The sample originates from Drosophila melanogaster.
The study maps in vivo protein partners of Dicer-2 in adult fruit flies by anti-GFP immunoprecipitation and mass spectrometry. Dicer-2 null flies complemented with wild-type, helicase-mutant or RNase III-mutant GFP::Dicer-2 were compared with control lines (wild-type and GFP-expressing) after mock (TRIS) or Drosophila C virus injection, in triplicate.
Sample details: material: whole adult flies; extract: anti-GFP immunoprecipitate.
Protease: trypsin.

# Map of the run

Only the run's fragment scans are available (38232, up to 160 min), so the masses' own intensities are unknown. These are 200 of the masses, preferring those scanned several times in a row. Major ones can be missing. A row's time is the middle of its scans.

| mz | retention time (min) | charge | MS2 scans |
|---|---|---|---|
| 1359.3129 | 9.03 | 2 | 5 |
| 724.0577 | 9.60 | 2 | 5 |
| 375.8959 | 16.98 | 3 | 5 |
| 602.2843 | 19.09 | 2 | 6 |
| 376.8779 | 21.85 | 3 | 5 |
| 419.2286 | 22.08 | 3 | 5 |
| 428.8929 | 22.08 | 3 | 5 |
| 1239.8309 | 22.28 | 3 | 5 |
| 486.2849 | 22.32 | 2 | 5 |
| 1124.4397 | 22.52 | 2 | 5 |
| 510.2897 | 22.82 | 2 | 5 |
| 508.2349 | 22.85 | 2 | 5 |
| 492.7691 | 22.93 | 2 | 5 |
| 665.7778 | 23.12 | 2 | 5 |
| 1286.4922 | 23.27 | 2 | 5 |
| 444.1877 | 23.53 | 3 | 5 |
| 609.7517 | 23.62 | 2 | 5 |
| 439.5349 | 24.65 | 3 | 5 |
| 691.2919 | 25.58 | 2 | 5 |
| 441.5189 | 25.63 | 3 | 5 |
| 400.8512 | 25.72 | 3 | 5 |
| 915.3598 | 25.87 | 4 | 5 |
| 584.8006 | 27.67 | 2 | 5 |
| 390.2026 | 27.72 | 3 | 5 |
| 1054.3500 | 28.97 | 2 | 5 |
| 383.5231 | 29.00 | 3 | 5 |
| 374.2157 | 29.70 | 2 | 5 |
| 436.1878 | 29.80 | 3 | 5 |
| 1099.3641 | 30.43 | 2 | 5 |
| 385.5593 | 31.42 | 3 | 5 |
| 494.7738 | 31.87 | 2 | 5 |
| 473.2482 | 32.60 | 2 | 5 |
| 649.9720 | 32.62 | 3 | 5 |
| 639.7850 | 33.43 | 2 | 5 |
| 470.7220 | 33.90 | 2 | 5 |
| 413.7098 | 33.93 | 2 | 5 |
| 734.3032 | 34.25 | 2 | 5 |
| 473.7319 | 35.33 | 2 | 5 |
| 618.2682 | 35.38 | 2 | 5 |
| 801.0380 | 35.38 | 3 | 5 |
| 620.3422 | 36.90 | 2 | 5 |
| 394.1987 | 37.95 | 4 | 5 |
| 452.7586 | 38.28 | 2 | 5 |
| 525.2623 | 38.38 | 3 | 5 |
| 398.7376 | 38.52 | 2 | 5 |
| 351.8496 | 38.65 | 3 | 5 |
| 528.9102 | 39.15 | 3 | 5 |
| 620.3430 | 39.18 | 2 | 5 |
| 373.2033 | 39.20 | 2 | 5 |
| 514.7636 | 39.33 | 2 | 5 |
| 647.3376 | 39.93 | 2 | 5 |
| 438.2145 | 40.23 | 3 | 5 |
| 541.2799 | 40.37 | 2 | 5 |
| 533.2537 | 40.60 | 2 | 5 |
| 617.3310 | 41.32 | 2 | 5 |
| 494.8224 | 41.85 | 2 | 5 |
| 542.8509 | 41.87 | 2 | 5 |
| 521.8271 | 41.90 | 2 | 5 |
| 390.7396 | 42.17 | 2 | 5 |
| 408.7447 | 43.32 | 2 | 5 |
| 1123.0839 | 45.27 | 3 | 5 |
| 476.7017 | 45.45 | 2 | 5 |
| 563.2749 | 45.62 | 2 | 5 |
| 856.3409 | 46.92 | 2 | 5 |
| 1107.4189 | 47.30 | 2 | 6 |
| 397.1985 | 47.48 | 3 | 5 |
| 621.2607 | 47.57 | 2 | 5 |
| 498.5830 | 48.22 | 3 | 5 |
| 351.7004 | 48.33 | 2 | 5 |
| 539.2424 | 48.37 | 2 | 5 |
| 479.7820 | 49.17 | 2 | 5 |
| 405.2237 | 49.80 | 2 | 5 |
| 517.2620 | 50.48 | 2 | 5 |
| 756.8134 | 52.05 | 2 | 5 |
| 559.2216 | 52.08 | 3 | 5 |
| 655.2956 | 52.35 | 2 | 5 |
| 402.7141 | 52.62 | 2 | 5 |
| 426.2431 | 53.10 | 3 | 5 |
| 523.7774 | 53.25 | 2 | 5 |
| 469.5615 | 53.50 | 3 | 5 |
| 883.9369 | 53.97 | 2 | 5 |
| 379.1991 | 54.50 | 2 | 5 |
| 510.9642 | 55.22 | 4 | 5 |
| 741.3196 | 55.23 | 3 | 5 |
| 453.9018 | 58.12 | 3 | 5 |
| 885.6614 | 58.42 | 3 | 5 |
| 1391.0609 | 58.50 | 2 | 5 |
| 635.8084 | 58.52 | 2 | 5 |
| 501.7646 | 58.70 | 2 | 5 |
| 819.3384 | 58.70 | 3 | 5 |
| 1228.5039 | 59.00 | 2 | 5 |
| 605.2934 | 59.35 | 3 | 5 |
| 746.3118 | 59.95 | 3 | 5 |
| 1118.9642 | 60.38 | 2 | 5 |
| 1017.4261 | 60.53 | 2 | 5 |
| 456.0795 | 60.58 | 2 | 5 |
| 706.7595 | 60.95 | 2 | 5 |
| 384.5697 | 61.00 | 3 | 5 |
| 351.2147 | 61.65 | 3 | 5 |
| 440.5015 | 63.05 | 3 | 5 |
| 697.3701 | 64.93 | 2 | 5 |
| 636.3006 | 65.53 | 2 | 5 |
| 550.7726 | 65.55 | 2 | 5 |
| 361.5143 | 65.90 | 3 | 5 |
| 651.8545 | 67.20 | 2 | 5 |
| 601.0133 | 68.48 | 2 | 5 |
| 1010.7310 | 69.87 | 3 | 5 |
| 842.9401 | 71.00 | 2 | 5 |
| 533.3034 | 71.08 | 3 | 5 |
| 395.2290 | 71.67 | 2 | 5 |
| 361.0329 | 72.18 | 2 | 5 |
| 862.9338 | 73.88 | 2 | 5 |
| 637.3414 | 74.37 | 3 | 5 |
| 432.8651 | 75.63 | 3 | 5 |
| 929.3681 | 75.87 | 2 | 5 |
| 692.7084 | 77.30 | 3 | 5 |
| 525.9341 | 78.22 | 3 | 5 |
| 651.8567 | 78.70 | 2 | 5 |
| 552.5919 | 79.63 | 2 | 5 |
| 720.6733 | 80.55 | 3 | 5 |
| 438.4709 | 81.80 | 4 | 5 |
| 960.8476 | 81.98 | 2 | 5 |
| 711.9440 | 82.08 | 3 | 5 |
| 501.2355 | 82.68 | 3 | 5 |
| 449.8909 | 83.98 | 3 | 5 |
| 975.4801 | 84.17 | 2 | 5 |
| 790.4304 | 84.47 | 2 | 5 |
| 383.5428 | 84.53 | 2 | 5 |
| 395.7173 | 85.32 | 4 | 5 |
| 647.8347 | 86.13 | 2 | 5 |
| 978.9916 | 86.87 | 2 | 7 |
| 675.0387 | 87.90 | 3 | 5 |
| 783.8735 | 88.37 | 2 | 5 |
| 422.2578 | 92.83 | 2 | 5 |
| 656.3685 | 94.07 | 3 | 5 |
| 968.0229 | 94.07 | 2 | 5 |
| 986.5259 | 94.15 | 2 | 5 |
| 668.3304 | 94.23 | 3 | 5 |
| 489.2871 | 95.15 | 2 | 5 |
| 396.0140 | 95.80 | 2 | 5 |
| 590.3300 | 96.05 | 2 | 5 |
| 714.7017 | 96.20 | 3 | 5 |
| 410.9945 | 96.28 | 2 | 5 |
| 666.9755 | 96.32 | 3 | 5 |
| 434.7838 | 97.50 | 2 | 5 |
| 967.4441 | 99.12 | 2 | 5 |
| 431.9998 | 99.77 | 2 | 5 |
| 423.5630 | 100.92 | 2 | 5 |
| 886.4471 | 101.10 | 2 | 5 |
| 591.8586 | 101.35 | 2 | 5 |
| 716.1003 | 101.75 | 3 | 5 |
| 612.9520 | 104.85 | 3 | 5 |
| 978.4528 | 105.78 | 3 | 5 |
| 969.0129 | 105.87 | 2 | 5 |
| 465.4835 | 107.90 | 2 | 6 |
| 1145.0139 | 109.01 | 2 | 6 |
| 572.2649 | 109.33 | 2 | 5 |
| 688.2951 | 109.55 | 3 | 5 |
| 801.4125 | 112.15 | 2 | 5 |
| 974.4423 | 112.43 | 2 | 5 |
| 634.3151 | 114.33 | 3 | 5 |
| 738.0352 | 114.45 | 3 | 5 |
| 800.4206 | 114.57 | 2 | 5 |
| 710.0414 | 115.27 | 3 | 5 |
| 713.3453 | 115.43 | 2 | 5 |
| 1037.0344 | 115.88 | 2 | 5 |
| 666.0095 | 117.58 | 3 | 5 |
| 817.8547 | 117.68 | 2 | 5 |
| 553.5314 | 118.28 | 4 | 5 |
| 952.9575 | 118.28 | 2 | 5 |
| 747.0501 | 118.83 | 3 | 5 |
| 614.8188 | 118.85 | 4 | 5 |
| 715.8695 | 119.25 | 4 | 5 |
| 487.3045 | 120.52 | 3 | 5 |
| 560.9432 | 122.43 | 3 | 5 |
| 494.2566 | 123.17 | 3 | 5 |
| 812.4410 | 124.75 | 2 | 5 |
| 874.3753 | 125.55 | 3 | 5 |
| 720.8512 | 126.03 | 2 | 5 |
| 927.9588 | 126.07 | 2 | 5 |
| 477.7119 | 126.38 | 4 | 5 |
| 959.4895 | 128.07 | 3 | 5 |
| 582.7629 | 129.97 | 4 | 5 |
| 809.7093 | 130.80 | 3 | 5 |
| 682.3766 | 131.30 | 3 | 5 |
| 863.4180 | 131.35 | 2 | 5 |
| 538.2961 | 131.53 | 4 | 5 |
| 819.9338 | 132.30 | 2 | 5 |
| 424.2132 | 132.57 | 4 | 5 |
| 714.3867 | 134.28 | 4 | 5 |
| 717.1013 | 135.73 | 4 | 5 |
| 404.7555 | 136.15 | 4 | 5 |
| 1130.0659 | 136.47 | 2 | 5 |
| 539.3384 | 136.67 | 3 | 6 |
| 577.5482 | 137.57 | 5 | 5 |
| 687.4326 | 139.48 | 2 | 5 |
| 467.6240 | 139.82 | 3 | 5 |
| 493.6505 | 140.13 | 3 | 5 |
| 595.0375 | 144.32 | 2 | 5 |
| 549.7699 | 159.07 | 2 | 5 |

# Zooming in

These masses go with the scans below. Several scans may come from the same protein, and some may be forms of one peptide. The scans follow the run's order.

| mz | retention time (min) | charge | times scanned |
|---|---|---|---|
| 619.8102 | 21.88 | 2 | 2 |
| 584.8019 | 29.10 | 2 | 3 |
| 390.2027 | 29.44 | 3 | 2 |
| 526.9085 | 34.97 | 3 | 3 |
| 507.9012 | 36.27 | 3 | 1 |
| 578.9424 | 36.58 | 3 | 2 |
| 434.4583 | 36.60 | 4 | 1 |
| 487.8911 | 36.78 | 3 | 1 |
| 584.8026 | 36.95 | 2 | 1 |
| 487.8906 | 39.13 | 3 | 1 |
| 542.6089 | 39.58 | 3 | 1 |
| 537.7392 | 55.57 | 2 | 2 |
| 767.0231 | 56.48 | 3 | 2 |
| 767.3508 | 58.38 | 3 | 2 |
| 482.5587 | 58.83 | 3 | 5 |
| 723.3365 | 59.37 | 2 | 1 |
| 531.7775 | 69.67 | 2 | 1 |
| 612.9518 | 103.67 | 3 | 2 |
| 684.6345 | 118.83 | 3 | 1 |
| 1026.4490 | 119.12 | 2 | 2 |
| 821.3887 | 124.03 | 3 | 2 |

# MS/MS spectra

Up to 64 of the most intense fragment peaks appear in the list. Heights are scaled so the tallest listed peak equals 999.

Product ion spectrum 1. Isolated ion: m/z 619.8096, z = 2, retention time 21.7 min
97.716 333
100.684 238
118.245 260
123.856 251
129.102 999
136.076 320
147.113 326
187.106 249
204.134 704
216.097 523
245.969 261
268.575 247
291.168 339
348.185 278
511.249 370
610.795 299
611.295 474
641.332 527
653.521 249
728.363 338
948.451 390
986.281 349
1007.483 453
Leading candidate: RQQEVSYGSGK
Est. probability: 99%
Protein: Jabba, isoform E (Jabba, B7YZK4)
Peak annotations: 129.10 -> y1-H2O, 136.08 -> Y immonium, 147.11 -> y1, 187.11 -> y2-NH3, 204.13 -> y2, 291.17 -> y3, 348.19 -> y4, 511.25 -> y5, 610.80 -> parent-H2O++, 611.30 -> parent-NH3++, 641.33 -> b5, 728.36 -> b6, 948.45 -> b8

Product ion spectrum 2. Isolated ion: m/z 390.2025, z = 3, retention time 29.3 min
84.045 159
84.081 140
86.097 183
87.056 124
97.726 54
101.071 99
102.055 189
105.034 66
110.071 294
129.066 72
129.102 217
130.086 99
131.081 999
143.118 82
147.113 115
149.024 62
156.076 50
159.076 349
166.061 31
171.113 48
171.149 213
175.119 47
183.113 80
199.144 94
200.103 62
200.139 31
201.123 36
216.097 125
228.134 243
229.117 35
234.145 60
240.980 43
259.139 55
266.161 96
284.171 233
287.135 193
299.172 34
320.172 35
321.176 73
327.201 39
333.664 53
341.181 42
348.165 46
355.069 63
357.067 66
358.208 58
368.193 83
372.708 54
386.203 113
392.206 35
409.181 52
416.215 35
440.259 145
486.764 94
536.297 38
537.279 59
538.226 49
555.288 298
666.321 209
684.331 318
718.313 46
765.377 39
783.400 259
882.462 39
Leading candidate: SAGAVVEN[Deamidated]GVHK
Est. probability: 99%
Protein: Jabba, isoform E (Jabba, B7YZK4)
Peak annotations: 84.05 -> E-H2O immonium, 84.08 -> K-NH3 immonium, 101.07 -> internal-AG-CO, 102.06 -> E immonium, 110.07 -> H immonium, 129.07 -> internal-AG, 129.10 -> y1-H2O, 130.09 -> y1-NH3, 131.08 -> a2, 143.12 -> internal-AV-CO, 147.11 -> y1, 159.08 -> b2, 171.11 -> internal-AV, 171.15 -> internal-VV-CO, 199.14 -> internal-VV, 200.10 -> internal-AGA, 201.12 -> internal-VE-CO, 216.10 -> b3, 228.13 -> internal-GAV, 229.12 -> internal-VE, 259.14 -> a4, 266.16 -> y2-H2O, 284.17 -> y2, 287.14 -> b4, 299.17 -> internal-AGAV, 327.20 -> internal-GAVV, 333.66 -> y6-H2O++, 358.21 -> a5, 368.19 -> b5-H2O, 386.20 -> b5, 392.21 -> y7++, 409.18 -> internal-N[Deamidated]GVH, 440.26 -> y4, 555.29 -> y5, 666.32 -> y6-H2O, 684.33 -> y6, 783.40 -> y7, 882.46 -> y8

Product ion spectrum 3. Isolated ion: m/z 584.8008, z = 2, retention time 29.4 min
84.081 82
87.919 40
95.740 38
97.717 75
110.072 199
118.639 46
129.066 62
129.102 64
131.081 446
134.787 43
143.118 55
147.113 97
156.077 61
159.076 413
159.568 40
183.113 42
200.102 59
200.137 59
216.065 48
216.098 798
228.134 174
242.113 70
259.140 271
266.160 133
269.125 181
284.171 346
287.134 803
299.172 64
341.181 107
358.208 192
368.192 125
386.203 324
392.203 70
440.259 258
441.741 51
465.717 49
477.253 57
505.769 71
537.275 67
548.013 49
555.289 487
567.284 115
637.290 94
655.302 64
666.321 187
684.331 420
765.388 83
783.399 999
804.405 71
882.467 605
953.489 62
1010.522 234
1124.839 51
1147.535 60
The same neutral mass as scan 2, in a different charge state and at about the same time. Shared peaks include scan 2's y1, y2, y4, y5, y6, y7, y7++ and y8.
Leading candidate: SAGAVVEN[Deamidated]GVHK
Est. probability: 99%
Protein: Jabba, isoform E (Jabba, B7YZK4)
Peak annotations: 84.08 -> K-NH3 immonium, 110.07 -> H immonium, 129.07 -> internal-AG, 129.10 -> y1-H2O, 131.08 -> a2, 147.11 -> y1, 159.08 -> b2, 200.10 -> internal-AGA, 216.10 -> b3, 228.13 -> internal-GAV, 259.14 -> a4, 266.16 -> y2-H2O, 269.13 -> b4-H2O, 284.17 -> y2, 287.13 -> b4, 299.17 -> internal-AGAV, 358.21 -> a5, 368.19 -> b5-H2O, 386.20 -> b5, 392.20 -> y7++, 440.26 -> y4, 441.74 -> y8++, 477.25 -> y9++, 505.77 -> y10++, 555.29 -> y5, 666.32 -> y6-H2O, 684.33 -> y6, 765.39 -> y7-H2O, 783.40 -> y7, 882.47 -> y8, 1010.52 -> y10

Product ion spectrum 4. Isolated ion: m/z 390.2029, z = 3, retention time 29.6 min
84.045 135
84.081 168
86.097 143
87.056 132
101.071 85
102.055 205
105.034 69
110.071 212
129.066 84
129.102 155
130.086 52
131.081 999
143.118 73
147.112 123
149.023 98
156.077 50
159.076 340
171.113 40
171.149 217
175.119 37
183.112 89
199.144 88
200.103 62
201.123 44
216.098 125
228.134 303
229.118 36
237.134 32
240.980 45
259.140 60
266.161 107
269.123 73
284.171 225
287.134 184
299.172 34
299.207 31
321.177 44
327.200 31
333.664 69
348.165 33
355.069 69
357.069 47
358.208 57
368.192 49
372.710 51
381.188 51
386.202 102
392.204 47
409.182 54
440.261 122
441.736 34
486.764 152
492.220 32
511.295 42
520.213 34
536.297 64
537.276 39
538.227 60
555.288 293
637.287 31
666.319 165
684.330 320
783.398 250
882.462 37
The same neutral mass as scan 3, at another charge and at about the same time. Recurring here: that scan's y2, y4, y5, y6, y7, y7++, y8 and y8++.
Leading candidate: SAGAVVEN[Deamidated]GVHK
Est. probability: 99%
Protein: Jabba, isoform E (Jabba, B7YZK4)
Peak annotations: 84.05 -> E-H2O immonium, 84.08 -> K-NH3 immonium, 101.07 -> internal-AG-CO, 102.06 -> E immonium, 110.07 -> H immonium, 129.07 -> internal-AG, 129.10 -> y1-H2O, 130.09 -> y1-NH3, 131.08 -> a2, 143.12 -> internal-AV-CO, 147.11 -> y1, 159.08 -> b2, 171.11 -> internal-AV, 171.15 -> internal-VV-CO, 199.14 -> internal-VV, 200.10 -> internal-AGA, 201.12 -> internal-VE-CO, 216.10 -> b3, 228.13 -> internal-GAV, 229.12 -> internal-VE, 237.13 -> internal-VH, 259.14 -> a4, 266.16 -> y2-H2O, 269.12 -> b4-H2O, 284.17 -> y2, 287.13 -> b4, 299.17 -> internal-AGAV, 327.20 -> internal-GAVV, 333.66 -> y6-H2O++, 358.21 -> a5, 368.19 -> b5-H2O, 386.20 -> b5, 392.20 -> y7++, 409.18 -> internal-N[Deamidated]GVH, 440.26 -> y4, 441.74 -> y8++, 555.29 -> y5, 666.32 -> y6-H2O, 684.33 -> y6, 783.40 -> y7, 882.46 -> y8

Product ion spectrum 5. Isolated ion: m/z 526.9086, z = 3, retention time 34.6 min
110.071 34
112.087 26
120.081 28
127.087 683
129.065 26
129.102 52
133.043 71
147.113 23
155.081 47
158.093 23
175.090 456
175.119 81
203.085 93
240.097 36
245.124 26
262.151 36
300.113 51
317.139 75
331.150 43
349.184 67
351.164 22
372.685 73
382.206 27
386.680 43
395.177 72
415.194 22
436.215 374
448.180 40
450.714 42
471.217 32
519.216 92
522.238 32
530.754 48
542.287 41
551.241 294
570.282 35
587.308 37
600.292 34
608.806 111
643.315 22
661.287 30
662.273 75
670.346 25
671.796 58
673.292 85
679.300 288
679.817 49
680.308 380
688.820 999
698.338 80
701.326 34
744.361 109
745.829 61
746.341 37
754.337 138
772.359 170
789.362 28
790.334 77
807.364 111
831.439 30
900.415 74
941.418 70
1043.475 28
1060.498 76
Leading candidate: AMC[Carbamidomethyl]RPGVQQDSSSR
Est. probability: 99%
Protein: Jabba, isoform E (Jabba, B7YZK4)
Peak annotations: 112.09 -> R-NH3 immonium, 127.09 -> internal-PG-CO, 133.04 -> C(cam) immonium, 155.08 -> internal-PG, 158.09 -> y1-NH3, 175.09 -> a2, 175.12 -> y1, 203.09 -> b2, 245.12 -> y2-NH3, 262.15 -> y2, 317.14 -> internal-C[Carbamidomethyl]R, 331.15 -> y6-H2O++, 349.18 -> y3, 382.21 -> internal-PGVQ, 386.68 -> b7++, 395.18 -> y7-H2O++, 436.22 -> y4, 448.18 -> internal-MC[Carbamidomethyl]R, 450.71 -> b8++, 471.22 -> internal-VQQD, 519.22 -> b4, 522.24 -> y10-NH3++, 530.75 -> y10++, 551.24 -> y5, 600.29 -> y11-NH3++, 608.81 -> y11++, 661.29 -> y6-H2O, 662.27 -> y6-NH3, 673.29 -> b6, 679.30 -> y6, 679.82 -> y12-H2O++, 680.31 -> y12-NH3++, 688.82 -> y12++, 744.36 -> a7, 745.83 -> y13-NH3++, 754.34 -> y13++, 772.36 -> b7, 790.33 -> y7-NH3, 807.36 -> y7, 900.42 -> b8, 1043.48 -> y10-NH3, 1060.50 -> y10

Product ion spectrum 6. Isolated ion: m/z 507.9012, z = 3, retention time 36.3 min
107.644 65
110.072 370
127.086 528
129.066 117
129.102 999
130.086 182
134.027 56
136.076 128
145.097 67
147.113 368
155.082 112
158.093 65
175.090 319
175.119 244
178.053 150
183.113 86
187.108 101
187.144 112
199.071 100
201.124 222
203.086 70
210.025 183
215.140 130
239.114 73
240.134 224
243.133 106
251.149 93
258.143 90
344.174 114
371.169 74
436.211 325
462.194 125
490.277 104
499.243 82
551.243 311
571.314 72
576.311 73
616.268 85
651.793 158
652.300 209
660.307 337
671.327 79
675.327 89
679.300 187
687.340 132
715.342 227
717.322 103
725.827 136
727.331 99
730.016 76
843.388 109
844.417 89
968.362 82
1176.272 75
Against scan 5, the neutral mass is about 57.02 Da lighter. Recurring here: that scan's b2, y1, y4, y5 and y6. Moved by the same mass, divided by the ion's charge: that scan's b4 to 462.19, b6 to 616.27, b7 to 715.34, b8 to 843.39, y12++ to 660.31.
Leading candidate: AMCRPGVQQDSSSR
Est. probability: 99%
Protein: Jabba, isoform E (Jabba, B7YZK4)
Peak annotations: 158.09 -> y1-NH3, 175.09 -> a2, 175.12 -> y1, 203.09 -> b2, 436.21 -> y4, 462.19 -> b4, 551.24 -> y5, 616.27 -> b6, 651.79 -> y12-NH3++, 652.30 -> y12-NH3++ M+1, 660.31 -> y12++, 679.30 -> y6, 687.34 -> a7, 715.34 -> b7, 717.32 -> y13-NH3++, 725.83 -> y13++, 843.39 -> b8

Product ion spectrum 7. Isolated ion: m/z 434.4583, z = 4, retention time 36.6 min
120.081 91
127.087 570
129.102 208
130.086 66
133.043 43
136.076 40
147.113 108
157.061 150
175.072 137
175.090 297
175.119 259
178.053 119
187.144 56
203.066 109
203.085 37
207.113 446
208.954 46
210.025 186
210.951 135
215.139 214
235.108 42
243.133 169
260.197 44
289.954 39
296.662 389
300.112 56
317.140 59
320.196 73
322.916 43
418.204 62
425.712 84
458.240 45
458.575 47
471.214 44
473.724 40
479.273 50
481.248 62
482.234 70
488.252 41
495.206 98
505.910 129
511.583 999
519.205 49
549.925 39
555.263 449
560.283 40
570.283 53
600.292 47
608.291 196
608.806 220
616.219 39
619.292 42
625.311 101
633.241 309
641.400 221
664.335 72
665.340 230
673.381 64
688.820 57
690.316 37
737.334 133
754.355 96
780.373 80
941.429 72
Relative to scan 5, the neutral mass is about 156.10 Da heavier. Recurring here: scan 5's b2 and y1. Shifted by that mass, divided by the ion's charge: scan 5's y10++ to 608.81 (y11++ here).
Leading candidate: AMC[Carbamidomethyl]RPGVQQDSSSRR
Est. probability: 99%
Protein: Jabba, isoform E (Jabba, B7YZK4)
Peak annotations: 133.04 -> C(cam) immonium, 175.09 -> a2, 175.12 -> y1, 203.09 -> b2, 296.66 -> y5++, 418.20 -> y7++, 458.24 -> y12+++, 458.58 -> y12+++ M+1, 471.21 -> internal-C[Carbamidomethyl]RPG, 473.72 -> y8-NH3++, 482.23 -> y8++, 511.58 -> y13+++, 555.26 -> y14+++, 560.28 -> y10++, 600.29 -> y11-NH3++, 608.81 -> y11++, 690.32 -> y6-NH3, 754.36 -> b7-H2O

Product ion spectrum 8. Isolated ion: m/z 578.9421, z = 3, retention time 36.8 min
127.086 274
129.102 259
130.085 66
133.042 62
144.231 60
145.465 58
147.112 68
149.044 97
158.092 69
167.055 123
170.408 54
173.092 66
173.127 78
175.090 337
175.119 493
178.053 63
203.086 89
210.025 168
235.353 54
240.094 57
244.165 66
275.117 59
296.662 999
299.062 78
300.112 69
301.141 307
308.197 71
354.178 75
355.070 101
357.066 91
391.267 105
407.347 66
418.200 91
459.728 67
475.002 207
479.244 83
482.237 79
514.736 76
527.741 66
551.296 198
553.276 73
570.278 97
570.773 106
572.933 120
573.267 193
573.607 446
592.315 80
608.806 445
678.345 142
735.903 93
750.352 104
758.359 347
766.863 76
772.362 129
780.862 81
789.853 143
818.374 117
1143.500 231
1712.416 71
Same neutral mass as scan 7, in a different charge state and at about the same time. The peaks in common include that scan's b2, y1, y5++, y7++, y8++ and y11++.
Leading candidate: AMC[Carbamidomethyl]RPGVQQDSSSRR
Est. probability: 99%
Protein: Jabba, isoform E (Jabba, B7YZK4)
Peak annotations: 133.04 -> C(cam) immonium, 158.09 -> y1-NH3, 175.09 -> a2, 175.12 -> y1, 203.09 -> b2, 296.66 -> y5++, 354.18 -> y6++, 418.20 -> y7++, 482.24 -> y8++, 514.74 -> b9++, 572.93 -> parent-H2O+++, 573.27 -> parent-NH3+++, 592.32 -> y5, 608.81 -> y11++, 678.35 -> y12-NH3++, 758.36 -> y13-NH3++, 766.86 -> y13++, 772.36 -> b7, 780.86 -> b14++, 818.37 -> y7-NH3, 1143.50 -> b10

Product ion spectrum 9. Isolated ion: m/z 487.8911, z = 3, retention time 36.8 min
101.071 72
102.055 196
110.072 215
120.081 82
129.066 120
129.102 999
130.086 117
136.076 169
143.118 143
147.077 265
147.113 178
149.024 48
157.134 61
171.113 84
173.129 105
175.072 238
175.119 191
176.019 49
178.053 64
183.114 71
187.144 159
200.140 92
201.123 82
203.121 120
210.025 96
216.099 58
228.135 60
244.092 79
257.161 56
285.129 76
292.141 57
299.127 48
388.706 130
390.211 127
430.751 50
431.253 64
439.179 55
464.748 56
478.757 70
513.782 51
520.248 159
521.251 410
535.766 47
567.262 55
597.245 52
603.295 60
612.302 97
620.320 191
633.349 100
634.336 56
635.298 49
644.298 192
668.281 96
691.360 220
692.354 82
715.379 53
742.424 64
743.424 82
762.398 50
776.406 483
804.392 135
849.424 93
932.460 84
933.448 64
Leading candidate: SSPGHM[Oxidation]SAAVMNTR
Est. probability: 95%
Protein: Jabba, isoform E (Jabba, B7YZK4)
Peak annotations: 110.07 -> H immonium, 147.08 -> a2, 175.07 -> b2, 175.12 -> y1, 292.14 -> internal-PGH, 390.21 -> y3, 439.18 -> internal-PGHM[Oxidation], 521.25 -> y4, 567.26 -> y10++, 597.25 -> internal-PGHM[Oxidation]SA, 603.30 -> y5-NH3, 612.30 -> y12-CH4SO++, 620.32 -> y5, 635.30 -> y12-H2O++, 644.30 -> y12++, 691.36 -> y6, 762.40 -> y7, 849.42 -> y8, 932.46 -> y9-CH4SO

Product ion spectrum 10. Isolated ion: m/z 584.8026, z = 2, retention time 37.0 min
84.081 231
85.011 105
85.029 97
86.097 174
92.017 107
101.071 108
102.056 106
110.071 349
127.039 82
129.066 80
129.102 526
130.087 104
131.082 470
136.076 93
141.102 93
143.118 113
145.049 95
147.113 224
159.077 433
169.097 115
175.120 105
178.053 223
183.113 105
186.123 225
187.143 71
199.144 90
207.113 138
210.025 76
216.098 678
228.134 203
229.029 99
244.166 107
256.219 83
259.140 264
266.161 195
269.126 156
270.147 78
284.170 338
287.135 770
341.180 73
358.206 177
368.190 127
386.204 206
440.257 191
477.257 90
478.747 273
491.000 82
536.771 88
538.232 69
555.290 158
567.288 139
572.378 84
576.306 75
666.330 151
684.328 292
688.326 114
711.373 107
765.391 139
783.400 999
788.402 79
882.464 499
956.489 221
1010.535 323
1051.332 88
Same precursor as scan 3, but 8 min later. Recurring here: that scan's y2, y4, y5, y6, y7, y8, y9++ and y10.
Leading candidate: SAGAVVEN[Deamidated]GVHK
Est. probability: 99%
Protein: Jabba, isoform E (Jabba, B7YZK4)
Peak annotations: 84.08 -> K-NH3 immonium, 101.07 -> internal-AG-CO, 102.06 -> E immonium, 110.07 -> H immonium, 129.07 -> internal-AG, 129.10 -> y1-H2O, 130.09 -> y1-NH3, 131.08 -> a2, 147.11 -> y1, 159.08 -> b2, 199.14 -> internal-VV, 216.10 -> b3, 228.13 -> internal-GAV, 259.14 -> a4, 266.16 -> y2-H2O, 269.13 -> b4-H2O, 284.17 -> y2, 287.14 -> b4, 358.21 -> a5, 368.19 -> b5-H2O, 386.20 -> b5, 440.26 -> y4, 477.26 -> y9++, 555.29 -> y5, 666.33 -> y6-H2O, 684.33 -> y6, 765.39 -> y7-H2O, 783.40 -> y7, 882.46 -> y8, 1010.54 -> y10

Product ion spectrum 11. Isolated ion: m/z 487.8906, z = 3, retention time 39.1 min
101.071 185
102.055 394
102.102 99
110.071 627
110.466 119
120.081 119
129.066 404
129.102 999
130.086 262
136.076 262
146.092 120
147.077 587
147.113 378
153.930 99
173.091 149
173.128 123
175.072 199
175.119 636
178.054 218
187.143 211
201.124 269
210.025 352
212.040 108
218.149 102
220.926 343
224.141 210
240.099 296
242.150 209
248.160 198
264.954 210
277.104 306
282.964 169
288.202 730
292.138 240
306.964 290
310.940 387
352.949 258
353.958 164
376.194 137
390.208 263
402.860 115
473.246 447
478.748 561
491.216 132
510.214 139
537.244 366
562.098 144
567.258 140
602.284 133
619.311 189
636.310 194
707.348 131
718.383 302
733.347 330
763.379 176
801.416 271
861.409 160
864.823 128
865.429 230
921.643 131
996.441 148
Same precursor as scan 9, but 2 min later. A modification may sit on another residue here, which would move the fragments between the two sites. Shared peaks include that scan's b2, y1, y3 and y10++.
Leading candidate: SSPGHMSAAVM[Oxidation]NTR
Est. probability: 99%
Protein: Jabba, isoform E (Jabba, B7YZK4)
Peak annotations: 110.07 -> H immonium, 147.08 -> a2, 175.07 -> b2, 175.12 -> y1, 242.15 -> internal-AAV, 292.14 -> internal-PGH, 390.21 -> y3, 473.25 -> y4-CH4SO, 510.21 -> internal-PGHMS, 537.24 -> y4, 567.26 -> y10++, 636.31 -> y5, 707.35 -> y6, 801.42 -> y8-CH4SO, 865.43 -> y8, 996.44 -> y9

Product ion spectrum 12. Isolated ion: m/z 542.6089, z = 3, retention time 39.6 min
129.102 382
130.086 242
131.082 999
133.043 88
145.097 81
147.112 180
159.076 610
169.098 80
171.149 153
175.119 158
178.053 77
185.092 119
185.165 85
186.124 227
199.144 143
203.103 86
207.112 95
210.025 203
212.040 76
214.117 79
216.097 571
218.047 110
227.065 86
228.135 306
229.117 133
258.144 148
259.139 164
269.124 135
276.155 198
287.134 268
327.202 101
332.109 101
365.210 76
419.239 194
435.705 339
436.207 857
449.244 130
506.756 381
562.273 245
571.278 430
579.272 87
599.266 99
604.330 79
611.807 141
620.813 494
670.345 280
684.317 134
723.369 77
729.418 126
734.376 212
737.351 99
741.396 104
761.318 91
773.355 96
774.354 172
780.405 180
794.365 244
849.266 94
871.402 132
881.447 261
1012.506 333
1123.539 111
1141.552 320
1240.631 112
Relative to scan 10, the neutral mass is about 457.21 Da heavier. The peaks in common include that scan's b2, b3, b4 and y1. Shifted by that mass: that scan's y2 to 741.40 (y6 here), y5 to 1012.51 (y9 here), y6 to 1141.55 (y10 here), y7 to 1240.63 (y11 here).
Leading candidate: SAGAVVEN[Deamidated]GVHKAEEK
Est. probability: 99%
Protein: Jabba, isoform E (Jabba, B7YZK4)
Peak annotations: 129.10 -> y1-H2O, 130.09 -> y1-NH3, 131.08 -> a2, 147.11 -> y1, 159.08 -> b2, 171.15 -> internal-VV-CO, 199.14 -> internal-VV, 203.10 -> y3++, 216.10 -> b3, 228.14 -> internal-GAV, 229.12 -> internal-VE, 258.14 -> y2-H2O, 259.14 -> a4, 269.12 -> b4-H2O, 276.16 -> y2, 287.13 -> b4, 327.20 -> internal-GAVV, 449.24 -> y8++, 506.76 -> y9++, 562.27 -> y10-H2O++, 571.28 -> y10++, 604.33 -> y5, 611.81 -> y11-H2O++, 620.81 -> y11++, 670.35 -> y12++, 723.37 -> y6-H2O, 734.38 -> y14++, 741.40 -> y6, 1012.51 -> y9, 1123.54 -> y10-H2O, 1141.55 -> y10, 1240.63 -> y11

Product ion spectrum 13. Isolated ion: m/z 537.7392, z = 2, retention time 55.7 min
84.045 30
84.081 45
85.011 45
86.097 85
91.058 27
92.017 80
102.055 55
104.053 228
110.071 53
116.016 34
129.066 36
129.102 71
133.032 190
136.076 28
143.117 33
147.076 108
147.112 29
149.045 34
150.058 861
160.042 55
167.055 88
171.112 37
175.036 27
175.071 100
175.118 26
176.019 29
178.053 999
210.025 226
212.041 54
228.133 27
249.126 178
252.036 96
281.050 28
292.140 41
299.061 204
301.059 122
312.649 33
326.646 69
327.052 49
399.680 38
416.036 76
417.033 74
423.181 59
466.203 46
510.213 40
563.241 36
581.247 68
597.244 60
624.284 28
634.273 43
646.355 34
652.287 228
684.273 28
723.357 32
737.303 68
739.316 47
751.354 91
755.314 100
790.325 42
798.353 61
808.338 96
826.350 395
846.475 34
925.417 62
Against scan 11, the neutral mass is about 387.19 Da lighter. Recurring here: scan 11's b2. Shifted by that mass: scan 11's y4 to 150.06 (y1 here), y5 to 249.13 (y2 here).
Leading candidate: SSPGHMSAAVM
Est. probability: 99%
Protein: Jabba, isoform E (Jabba, B7YZK4)
Peak annotations: 104.05 -> M immonium, 110.07 -> H immonium, 147.08 -> a2, 150.06 -> y1, 175.07 -> b2, 249.13 -> y2, 292.14 -> internal-PGH, 423.18 -> internal-PGHM, 466.20 -> b5, 510.21 -> internal-PGHMS, 581.25 -> internal-PGHMSA, 597.24 -> b6, 684.27 -> b7, 737.30 -> b8-H2O, 755.31 -> b8, 798.35 -> a9, 808.34 -> b9-H2O, 826.35 -> b9, 925.42 -> b10

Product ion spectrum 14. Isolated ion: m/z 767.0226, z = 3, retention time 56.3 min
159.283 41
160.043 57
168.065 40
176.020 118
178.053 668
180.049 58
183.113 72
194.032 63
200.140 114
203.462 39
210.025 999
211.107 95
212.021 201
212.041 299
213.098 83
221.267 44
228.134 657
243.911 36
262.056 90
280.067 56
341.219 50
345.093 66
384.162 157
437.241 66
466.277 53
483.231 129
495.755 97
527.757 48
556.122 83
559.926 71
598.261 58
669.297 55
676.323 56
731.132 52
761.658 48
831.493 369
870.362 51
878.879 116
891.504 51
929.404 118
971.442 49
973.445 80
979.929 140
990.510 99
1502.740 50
Leading candidate: LNITTTSNGNNDKEQADVGNGH
Est. probability: 90%
Protein: a variant or close relative of Jabba, isoform E (Jabba, B7YZK4)
Peak annotations: 200.14 -> a2, 211.11 -> b2-NH3, 213.10 -> y2, 228.13 -> b2, 341.22 -> b3, 384.16 -> y4, 483.23 -> y5, 598.26 -> y6, 669.30 -> y7, 870.36 -> y17-NH3++, 878.88 -> y17++, 929.40 -> y18++, 979.93 -> y19++

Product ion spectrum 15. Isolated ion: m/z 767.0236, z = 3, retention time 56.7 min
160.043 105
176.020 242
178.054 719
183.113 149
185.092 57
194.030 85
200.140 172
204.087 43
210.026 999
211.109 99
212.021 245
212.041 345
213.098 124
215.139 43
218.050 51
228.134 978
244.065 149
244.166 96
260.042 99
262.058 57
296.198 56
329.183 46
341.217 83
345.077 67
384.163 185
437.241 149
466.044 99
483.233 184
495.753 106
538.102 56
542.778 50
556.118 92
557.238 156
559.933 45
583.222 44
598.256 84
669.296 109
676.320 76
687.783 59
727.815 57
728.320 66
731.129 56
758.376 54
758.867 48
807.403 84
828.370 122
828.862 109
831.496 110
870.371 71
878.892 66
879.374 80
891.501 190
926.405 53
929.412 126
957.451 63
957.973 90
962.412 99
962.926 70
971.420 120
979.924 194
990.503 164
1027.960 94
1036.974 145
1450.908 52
The same precursor as scan 14 and at about the same time. Recurring here: that scan's y2, y4, y5, y6, y7, y17++, y18++ and y19++.
Leading candidate: LNITTTSNGNNDKEQADVGNGH
Est. probability: 99%
Protein: a variant or close relative of Jabba, isoform E (Jabba, B7YZK4)
Peak annotations: 200.14 -> a2, 211.11 -> b2-NH3, 213.10 -> y2, 228.13 -> b2, 329.18 -> internal-NIT, 341.22 -> b3, 384.16 -> y4, 483.23 -> y5, 598.26 -> y6, 669.30 -> y7, 727.82 -> y14++, 728.32 -> y14++ M+1, 870.37 -> y17-NH3++, 878.89 -> y17++, 926.41 -> y9, 929.41 -> y18++, 971.42 -> y19-NH3++, 979.92 -> y19++, 1027.96 -> y20-NH3++

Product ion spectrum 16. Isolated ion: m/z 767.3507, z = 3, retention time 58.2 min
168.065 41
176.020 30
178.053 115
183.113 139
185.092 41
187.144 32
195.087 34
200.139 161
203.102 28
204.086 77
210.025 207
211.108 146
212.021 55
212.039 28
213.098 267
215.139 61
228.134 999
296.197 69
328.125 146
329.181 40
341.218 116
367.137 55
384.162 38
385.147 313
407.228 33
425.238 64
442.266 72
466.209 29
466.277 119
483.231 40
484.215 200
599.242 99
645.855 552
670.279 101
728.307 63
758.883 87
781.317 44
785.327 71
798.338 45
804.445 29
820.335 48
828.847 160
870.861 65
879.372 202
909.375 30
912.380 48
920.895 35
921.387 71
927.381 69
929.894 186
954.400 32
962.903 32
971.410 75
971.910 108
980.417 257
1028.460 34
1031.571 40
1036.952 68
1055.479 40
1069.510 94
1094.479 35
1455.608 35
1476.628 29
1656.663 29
Relative to scan 15, the neutral mass is about 0.98 Da heavier. Recurring here: scan 15's b2, b3 and y2. Moved by the same mass: scan 15's y4 to 385.15, y5 to 484.22, y6 to 599.24, y7 to 670.28, y9 to 927.38.
Leading candidate: LNITTTSNGNNDKEQADVGN[Deamidated]GH
Est. probability: 99%
Protein: a variant or close relative of Jabba, isoform E (Jabba, B7YZK4)
Peak annotations: 185.09 -> internal-TT-H2O, 187.14 -> internal-IT-CO, 195.09 -> y2-H2O, 200.14 -> a2, 203.10 -> internal-TT, 211.11 -> b2-NH3, 213.10 -> y2, 215.14 -> internal-IT, 228.13 -> b2, 328.13 -> y3, 329.18 -> internal-NIT, 341.22 -> b3, 367.14 -> y4-H2O, 385.15 -> y4, 425.24 -> b4-NH3, 442.27 -> b4, 484.22 -> y5, 599.24 -> y6, 670.28 -> y7, 728.31 -> y14++, 781.32 -> y8-NH3, 785.33 -> y15++, 798.34 -> y8, 820.34 -> y16-NH3++, 828.85 -> y16++, 870.86 -> y17-NH3++, 879.37 -> y17++, 909.38 -> y9-H2O, 920.90 -> y18-H2O++, 921.39 -> y18-NH3++, 927.38 -> y9, 929.89 -> y18++, 971.41 -> y19-H2O++, 971.91 -> y19-NH3++, 980.42 -> y19++, 1036.95 -> y20++, 1055.48 -> y10, 1455.61 -> y14

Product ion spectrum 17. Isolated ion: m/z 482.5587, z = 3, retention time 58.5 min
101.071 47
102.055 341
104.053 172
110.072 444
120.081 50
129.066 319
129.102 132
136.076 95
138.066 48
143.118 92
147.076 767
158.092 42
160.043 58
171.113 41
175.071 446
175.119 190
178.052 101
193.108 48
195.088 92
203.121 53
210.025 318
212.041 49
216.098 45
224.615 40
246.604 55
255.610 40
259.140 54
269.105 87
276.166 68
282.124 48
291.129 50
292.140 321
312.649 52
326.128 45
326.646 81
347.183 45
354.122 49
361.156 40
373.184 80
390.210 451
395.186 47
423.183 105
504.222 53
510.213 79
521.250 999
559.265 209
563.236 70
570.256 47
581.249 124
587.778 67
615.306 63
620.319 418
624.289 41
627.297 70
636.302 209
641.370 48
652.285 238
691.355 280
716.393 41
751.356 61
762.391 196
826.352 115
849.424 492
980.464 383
Against scan 11, this peptide measures about 16.00 Da lighter. The peaks in common include that scan's b2, y1 and y3. Shifted by that mass: that scan's y4 to 521.25, y5 to 620.32, y6 to 691.36, y8 to 849.42, y9 to 980.46.
Leading candidate: SSPGHMSAAVMNTR
Est. probability: 99%
Protein: Jabba, isoform E (Jabba, B7YZK4)
Peak annotations: 104.05 -> M immonium, 110.07 -> H immonium, 143.12 -> internal-AV-CO, 147.08 -> a2, 158.09 -> y1-NH3, 171.11 -> internal-AV, 175.07 -> b2, 175.12 -> y1, 195.09 -> internal-GH, 216.10 -> internal-NT, 259.14 -> y2-NH3, 269.11 -> internal-HM, 276.17 -> y2, 292.14 -> internal-PGH, 326.13 -> internal-GHM, 361.16 -> internal-MSAA, 373.18 -> y3-NH3, 390.21 -> y3, 423.18 -> internal-PGHM, 504.22 -> y4-NH3, 510.21 -> internal-PGHMS, 521.25 -> y4, 559.27 -> y10++, 581.25 -> internal-PGHMSA, 587.78 -> y11++, 620.32 -> y5, 627.30 -> y12-H2O++, 636.30 -> y12++, 691.36 -> y6, 762.39 -> y7, 826.35 -> b9, 849.42 -> y8, 980.46 -> y9

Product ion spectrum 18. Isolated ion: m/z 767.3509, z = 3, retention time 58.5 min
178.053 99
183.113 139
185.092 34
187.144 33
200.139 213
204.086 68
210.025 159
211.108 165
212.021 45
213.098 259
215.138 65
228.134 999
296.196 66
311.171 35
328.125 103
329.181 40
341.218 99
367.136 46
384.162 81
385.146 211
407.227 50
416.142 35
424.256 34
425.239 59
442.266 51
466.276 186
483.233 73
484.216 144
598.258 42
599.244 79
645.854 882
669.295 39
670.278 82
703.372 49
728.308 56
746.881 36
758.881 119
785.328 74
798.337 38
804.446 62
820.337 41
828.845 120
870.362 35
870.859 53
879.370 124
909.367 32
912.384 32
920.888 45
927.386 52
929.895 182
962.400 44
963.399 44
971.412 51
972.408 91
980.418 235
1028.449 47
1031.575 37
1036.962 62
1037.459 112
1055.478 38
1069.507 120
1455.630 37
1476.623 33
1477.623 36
The same precursor as scan 16 and at about the same time. Shared peaks include scan 16's y10, y14++, y15++, y16++, y17++, y18++, y19++ and y20++.
Leading candidate: LNITTTSNGNNDKEQADVGN[Deamidated]GH
Est. probability: 98%
Protein: a variant or close relative of Jabba, isoform E (Jabba, B7YZK4)
Peak annotations: 187.14 -> internal-IT-CO, 200.14 -> a2, 211.11 -> b2-NH3, 213.10 -> y2, 215.14 -> internal-IT, 228.13 -> b2, 311.17 -> internal-NIT-H2O, 328.13 -> y3, 329.18 -> internal-NIT, 341.22 -> b3, 367.14 -> y4-H2O, 385.15 -> y4, 424.26 -> b4-H2O, 425.24 -> b4-NH3, 442.27 -> b4, 484.22 -> y5, 599.24 -> y6, 670.28 -> y7, 728.31 -> y14++, 785.33 -> y15++, 798.34 -> y8, 820.34 -> y16-NH3++, 828.85 -> y16++, 870.36 -> y17-H2O++, 870.86 -> y17-NH3++, 879.37 -> y17++, 909.37 -> y9-H2O, 920.89 -> y18-H2O++, 927.39 -> y9, 929.90 -> y18++, 971.41 -> y19-H2O++, 980.42 -> y19++, 1028.45 -> y20-NH3++, 1036.96 -> y20++, 1037.46 -> y10-H2O, 1055.48 -> y10

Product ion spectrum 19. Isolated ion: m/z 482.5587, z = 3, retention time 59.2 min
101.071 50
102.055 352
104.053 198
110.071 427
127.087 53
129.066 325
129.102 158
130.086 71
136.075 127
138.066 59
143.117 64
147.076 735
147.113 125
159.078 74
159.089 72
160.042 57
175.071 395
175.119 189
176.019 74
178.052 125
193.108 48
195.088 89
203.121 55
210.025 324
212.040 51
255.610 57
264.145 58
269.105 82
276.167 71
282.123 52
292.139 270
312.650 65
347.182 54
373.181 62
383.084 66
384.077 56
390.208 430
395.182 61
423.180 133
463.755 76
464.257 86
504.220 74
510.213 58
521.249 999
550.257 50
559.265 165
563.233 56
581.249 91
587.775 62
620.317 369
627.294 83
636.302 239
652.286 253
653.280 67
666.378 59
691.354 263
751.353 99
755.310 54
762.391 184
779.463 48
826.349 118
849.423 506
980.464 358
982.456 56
Same precursor as scan 17. The peaks in common include that scan's y5, y6, y7, y8, y9, y10++, y11++ and y12++.
Leading candidate: SSPGHMSAAVMNTR
Est. probability: 99%
Protein: Jabba, isoform E (Jabba, B7YZK4)
Peak annotations: 104.05 -> M immonium, 110.07 -> H immonium, 147.08 -> a2, 159.08 -> internal-SA, 175.07 -> b2, 175.12 -> y1, 195.09 -> internal-GH, 269.11 -> internal-HM, 276.17 -> y2, 292.14 -> internal-PGH, 373.18 -> y3-NH3, 390.21 -> y3, 423.18 -> internal-PGHM, 504.22 -> y4-NH3, 510.21 -> internal-PGHMS, 521.25 -> y4, 550.26 -> y10-H2O++, 559.27 -> y10++, 581.25 -> internal-PGHMSA, 587.78 -> y11++, 620.32 -> y5, 627.29 -> y12-H2O++, 636.30 -> y12++, 691.35 -> y6, 755.31 -> b8, 762.39 -> y7, 826.35 -> b9, 849.42 -> y8, 980.46 -> y9

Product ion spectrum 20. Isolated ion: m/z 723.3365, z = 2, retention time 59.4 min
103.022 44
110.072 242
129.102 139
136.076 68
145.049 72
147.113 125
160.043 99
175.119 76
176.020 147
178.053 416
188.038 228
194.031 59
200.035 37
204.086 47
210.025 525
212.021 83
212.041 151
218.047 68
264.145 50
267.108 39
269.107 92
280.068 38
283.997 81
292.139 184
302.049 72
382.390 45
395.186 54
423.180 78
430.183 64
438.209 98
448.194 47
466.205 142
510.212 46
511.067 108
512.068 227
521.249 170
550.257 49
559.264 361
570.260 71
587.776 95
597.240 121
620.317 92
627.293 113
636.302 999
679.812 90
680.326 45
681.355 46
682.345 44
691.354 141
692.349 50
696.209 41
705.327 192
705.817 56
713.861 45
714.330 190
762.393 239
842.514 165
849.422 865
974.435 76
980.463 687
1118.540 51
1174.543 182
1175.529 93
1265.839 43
Same neutral mass as scan 17, in a different charge state. Recurring here: scan 17's y5, y6, y7, y8, y9, y10++, y11++ and y12++.
Leading candidate: SSPGHMSAAVMNTR
Est. probability: 99%
Protein: Jabba, isoform E (Jabba, B7YZK4)
Peak annotations: 110.07 -> H immonium, 175.12 -> y1, 269.11 -> internal-HM, 292.14 -> internal-PGH, 423.18 -> internal-PGHM, 438.21 -> a5, 448.19 -> b5-H2O, 466.21 -> b5, 510.21 -> internal-PGHMS, 521.25 -> y4, 550.26 -> y10-H2O++, 559.26 -> y10++, 587.78 -> y11++, 597.24 -> b6, 620.32 -> y5, 627.29 -> y12-H2O++, 636.30 -> y12++, 679.81 -> y13++, 691.35 -> y6, 714.33 -> parent-H2O++, 762.39 -> y7, 849.42 -> y8, 980.46 -> y9, 1174.54 -> y11

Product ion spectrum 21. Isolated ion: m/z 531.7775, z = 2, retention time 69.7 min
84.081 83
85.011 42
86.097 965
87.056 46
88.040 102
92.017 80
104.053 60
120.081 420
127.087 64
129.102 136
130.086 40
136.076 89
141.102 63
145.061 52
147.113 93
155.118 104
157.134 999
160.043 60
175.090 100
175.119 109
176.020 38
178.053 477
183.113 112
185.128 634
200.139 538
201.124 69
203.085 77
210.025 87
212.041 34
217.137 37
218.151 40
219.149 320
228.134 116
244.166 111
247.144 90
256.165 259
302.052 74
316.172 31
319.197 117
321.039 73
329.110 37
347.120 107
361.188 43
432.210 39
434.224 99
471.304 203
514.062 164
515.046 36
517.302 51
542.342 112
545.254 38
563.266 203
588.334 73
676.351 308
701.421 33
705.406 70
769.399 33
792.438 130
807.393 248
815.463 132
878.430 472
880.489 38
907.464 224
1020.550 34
Leading candidate: ALAMIEDTAK
Est. probability: 99%
Protein: Jabba, isoform E (Jabba, B7YZK4)
Peak annotations: 84.08 -> K-NH3 immonium, 86.10 -> L/I immonium, 88.04 -> D immonium, 104.05 -> M immonium, 129.10 -> y1-H2O, 130.09 -> y1-NH3, 147.11 -> y1, 157.13 -> a2, 175.09 -> internal-AM-CO, 185.13 -> b2, 200.14 -> y2-H2O, 201.12 -> y2-NH3, 203.09 -> internal-AM, 218.15 -> y2, 256.17 -> b3, 319.20 -> y3, 434.22 -> y4, 545.25 -> y5-H2O, 563.27 -> y5, 676.35 -> y6, 807.39 -> y7, 878.43 -> y8

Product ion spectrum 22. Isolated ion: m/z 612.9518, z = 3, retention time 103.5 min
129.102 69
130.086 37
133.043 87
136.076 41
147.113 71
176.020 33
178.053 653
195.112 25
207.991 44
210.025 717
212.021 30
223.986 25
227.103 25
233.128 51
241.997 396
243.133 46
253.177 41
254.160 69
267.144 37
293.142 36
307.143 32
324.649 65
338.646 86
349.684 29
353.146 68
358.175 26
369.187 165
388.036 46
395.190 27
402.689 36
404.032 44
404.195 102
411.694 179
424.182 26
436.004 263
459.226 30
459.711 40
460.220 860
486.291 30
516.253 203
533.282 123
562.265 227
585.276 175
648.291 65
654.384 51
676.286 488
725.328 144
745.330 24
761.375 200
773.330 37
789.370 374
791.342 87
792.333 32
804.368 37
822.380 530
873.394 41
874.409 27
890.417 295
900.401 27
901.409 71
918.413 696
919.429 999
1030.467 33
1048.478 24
Leading candidate: no confident match

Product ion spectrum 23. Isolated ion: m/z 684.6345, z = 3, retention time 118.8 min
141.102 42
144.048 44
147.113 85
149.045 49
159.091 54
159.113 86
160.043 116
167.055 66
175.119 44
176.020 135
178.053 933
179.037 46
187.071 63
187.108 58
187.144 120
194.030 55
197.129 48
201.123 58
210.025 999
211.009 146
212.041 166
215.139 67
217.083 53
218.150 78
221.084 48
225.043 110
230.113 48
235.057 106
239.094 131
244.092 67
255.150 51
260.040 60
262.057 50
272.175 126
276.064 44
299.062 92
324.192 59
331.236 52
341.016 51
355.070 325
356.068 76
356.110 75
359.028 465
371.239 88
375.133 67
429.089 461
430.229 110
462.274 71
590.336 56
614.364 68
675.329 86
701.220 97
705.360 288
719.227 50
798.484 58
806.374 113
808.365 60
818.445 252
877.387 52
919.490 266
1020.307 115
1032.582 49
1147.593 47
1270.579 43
Leading candidate: EEDC[Carbamidomethyl]NADADLTIDQMLAK
Est. probability: 99%
Protein: Jabba, isoform E (Jabba, B7YZK4)
Peak annotations: 147.11 -> y1, 201.12 -> y2-NH3, 218.15 -> y2, 331.24 -> y3, 356.11 -> b3-H2O, 375.13 -> internal-DQM, 462.27 -> y4, 590.34 -> y5, 701.22 -> b6-H2O, 705.36 -> y6, 719.23 -> b6, 818.45 -> y7, 919.49 -> y8, 1020.31 -> b9, 1032.58 -> y9, 1147.59 -> y10

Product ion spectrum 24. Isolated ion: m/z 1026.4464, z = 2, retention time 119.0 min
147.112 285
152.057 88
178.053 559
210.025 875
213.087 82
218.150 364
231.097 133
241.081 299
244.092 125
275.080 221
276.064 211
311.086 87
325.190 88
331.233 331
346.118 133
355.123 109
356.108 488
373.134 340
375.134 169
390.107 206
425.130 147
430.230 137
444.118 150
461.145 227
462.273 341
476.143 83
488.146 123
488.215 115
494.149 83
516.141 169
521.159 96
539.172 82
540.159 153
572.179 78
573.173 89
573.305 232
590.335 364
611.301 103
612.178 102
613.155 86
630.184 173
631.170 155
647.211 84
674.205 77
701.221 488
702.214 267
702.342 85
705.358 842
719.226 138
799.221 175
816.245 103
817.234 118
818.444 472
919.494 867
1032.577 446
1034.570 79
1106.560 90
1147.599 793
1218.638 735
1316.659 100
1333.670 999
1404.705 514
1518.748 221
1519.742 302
The same neutral mass as scan 23, in a different charge state and at about the same time. Recurring here: scan 23's y3, y4, y5, y6, y7, y8, y9 and y10.
Leading candidate: EEDC[Carbamidomethyl]NADADLTIDQMLAK
Est. probability: 99%
Protein: Jabba, isoform E (Jabba, B7YZK4)
Peak annotations: 147.11 -> y1, 218.15 -> y2, 231.10 -> a2, 241.08 -> b2-H2O, 244.09 -> internal-DQ, 275.08 -> internal-C[Carbamidomethyl]N, 276.06 -> internal-DC[Carbamidomethyl], 331.23 -> y3, 346.12 -> a3, 356.11 -> b3-H2O, 373.13 -> internal-ADAD, 375.13 -> internal-DQM, 390.11 -> internal-DC[Carbamidomethyl]N, 461.15 -> internal-DC[Carbamidomethyl]NA, 462.27 -> y4, 488.22 -> internal-IDQM, 516.14 -> b4-H2O, 573.31 -> y5-NH3, 590.34 -> y5, 630.18 -> b5-H2O, 631.17 -> b5-NH3, 701.22 -> b6-H2O, 705.36 -> y6, 719.23 -> b6, 816.25 -> b7-H2O, 817.23 -> b7-NH3, 818.44 -> y7, 919.49 -> y8, 1032.58 -> y9, 1147.60 -> y10, 1218.64 -> y11, 1333.67 -> y12, 1404.71 -> y13, 1518.75 -> y14, 1519.74 -> y14 M+1

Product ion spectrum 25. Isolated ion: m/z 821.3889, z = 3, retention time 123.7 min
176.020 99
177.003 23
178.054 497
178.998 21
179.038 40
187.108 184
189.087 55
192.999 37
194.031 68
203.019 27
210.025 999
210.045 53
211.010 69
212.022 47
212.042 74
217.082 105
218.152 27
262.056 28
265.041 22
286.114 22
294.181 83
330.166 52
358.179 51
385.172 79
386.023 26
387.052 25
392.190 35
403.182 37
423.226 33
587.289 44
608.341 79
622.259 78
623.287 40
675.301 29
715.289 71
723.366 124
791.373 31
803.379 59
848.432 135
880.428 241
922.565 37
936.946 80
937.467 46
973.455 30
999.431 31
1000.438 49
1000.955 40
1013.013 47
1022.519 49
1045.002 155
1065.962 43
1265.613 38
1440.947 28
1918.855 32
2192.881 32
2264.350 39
Leading candidate: RPREEDC[Carbamidomethyl]NADADLTIDQMLAK selected as M+1
Est. probability: 85%
Protein: Jabba, isoform E (Jabba, B7YZK4)
Peak annotations: 218.15 -> y2, 392.19 -> b6++, 622.26 -> b10++, 715.29 -> b12++, 1000.44 -> b17++, 1065.96 -> b18++

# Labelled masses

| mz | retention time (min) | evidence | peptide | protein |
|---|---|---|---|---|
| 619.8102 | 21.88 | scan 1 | RQQEVSYGSGK | Jabba |
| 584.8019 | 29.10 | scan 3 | SAGAVVEN[Deamidated]GVHK | Jabba |
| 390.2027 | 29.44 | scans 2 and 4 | SAGAVVEN[Deamidated]GVHK | Jabba |
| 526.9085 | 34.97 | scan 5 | AMC[Carbamidomethyl]RPGVQQDSSSR | Jabba |
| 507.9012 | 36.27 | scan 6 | AMCRPGVQQDSSSR | Jabba |
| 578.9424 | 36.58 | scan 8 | AMC[Carbamidomethyl]RPGVQQDSSSRR | Jabba |
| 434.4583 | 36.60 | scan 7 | AMC[Carbamidomethyl]RPGVQQDSSSRR | Jabba |
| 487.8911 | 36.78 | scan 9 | SSPGHM[Oxidation]SAAVMNTR | Jabba |
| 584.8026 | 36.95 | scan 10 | SAGAVVEN[Deamidated]GVHK | Jabba |
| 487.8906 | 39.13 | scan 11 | SSPGHMSAAVM[Oxidation]NTR | Jabba |
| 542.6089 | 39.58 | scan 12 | SAGAVVEN[Deamidated]GVHKAEEK | Jabba |
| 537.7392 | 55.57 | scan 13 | SSPGHMSAAVM | Jabba |
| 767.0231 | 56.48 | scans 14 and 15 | LNITTTSNGNNDKEQADVGNGH | a variant or close relative of Jabba |
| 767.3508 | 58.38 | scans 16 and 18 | LNITTTSNGNNDKEQADVGN[Deamidated]GH | a variant or close relative of Jabba |
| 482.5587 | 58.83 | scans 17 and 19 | SSPGHMSAAVMNTR | Jabba |
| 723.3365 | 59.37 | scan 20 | SSPGHMSAAVMNTR | Jabba |
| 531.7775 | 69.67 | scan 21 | ALAMIEDTAK | Jabba |
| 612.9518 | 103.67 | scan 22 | unassigned | - |
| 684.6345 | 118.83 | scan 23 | EEDC[Carbamidomethyl]NADADLTIDQMLAK | Jabba |
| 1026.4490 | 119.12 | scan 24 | EEDC[Carbamidomethyl]NADADLTIDQMLAK | Jabba |
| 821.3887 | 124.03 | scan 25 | RPREEDC[Carbamidomethyl]NADADLTIDQMLAK selected as M+1 | Jabba |

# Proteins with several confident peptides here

- Scans 1, 2, 3, 4, 5, 6, 7, 8, 9, 10, 11, 12, 13, 14, 15, 16, 17, 18, 19, 20, 21, 23, 24 and 25: 11 peptides of Jabba, isoform E (Jabba, B7YZK4) or of its close relatives.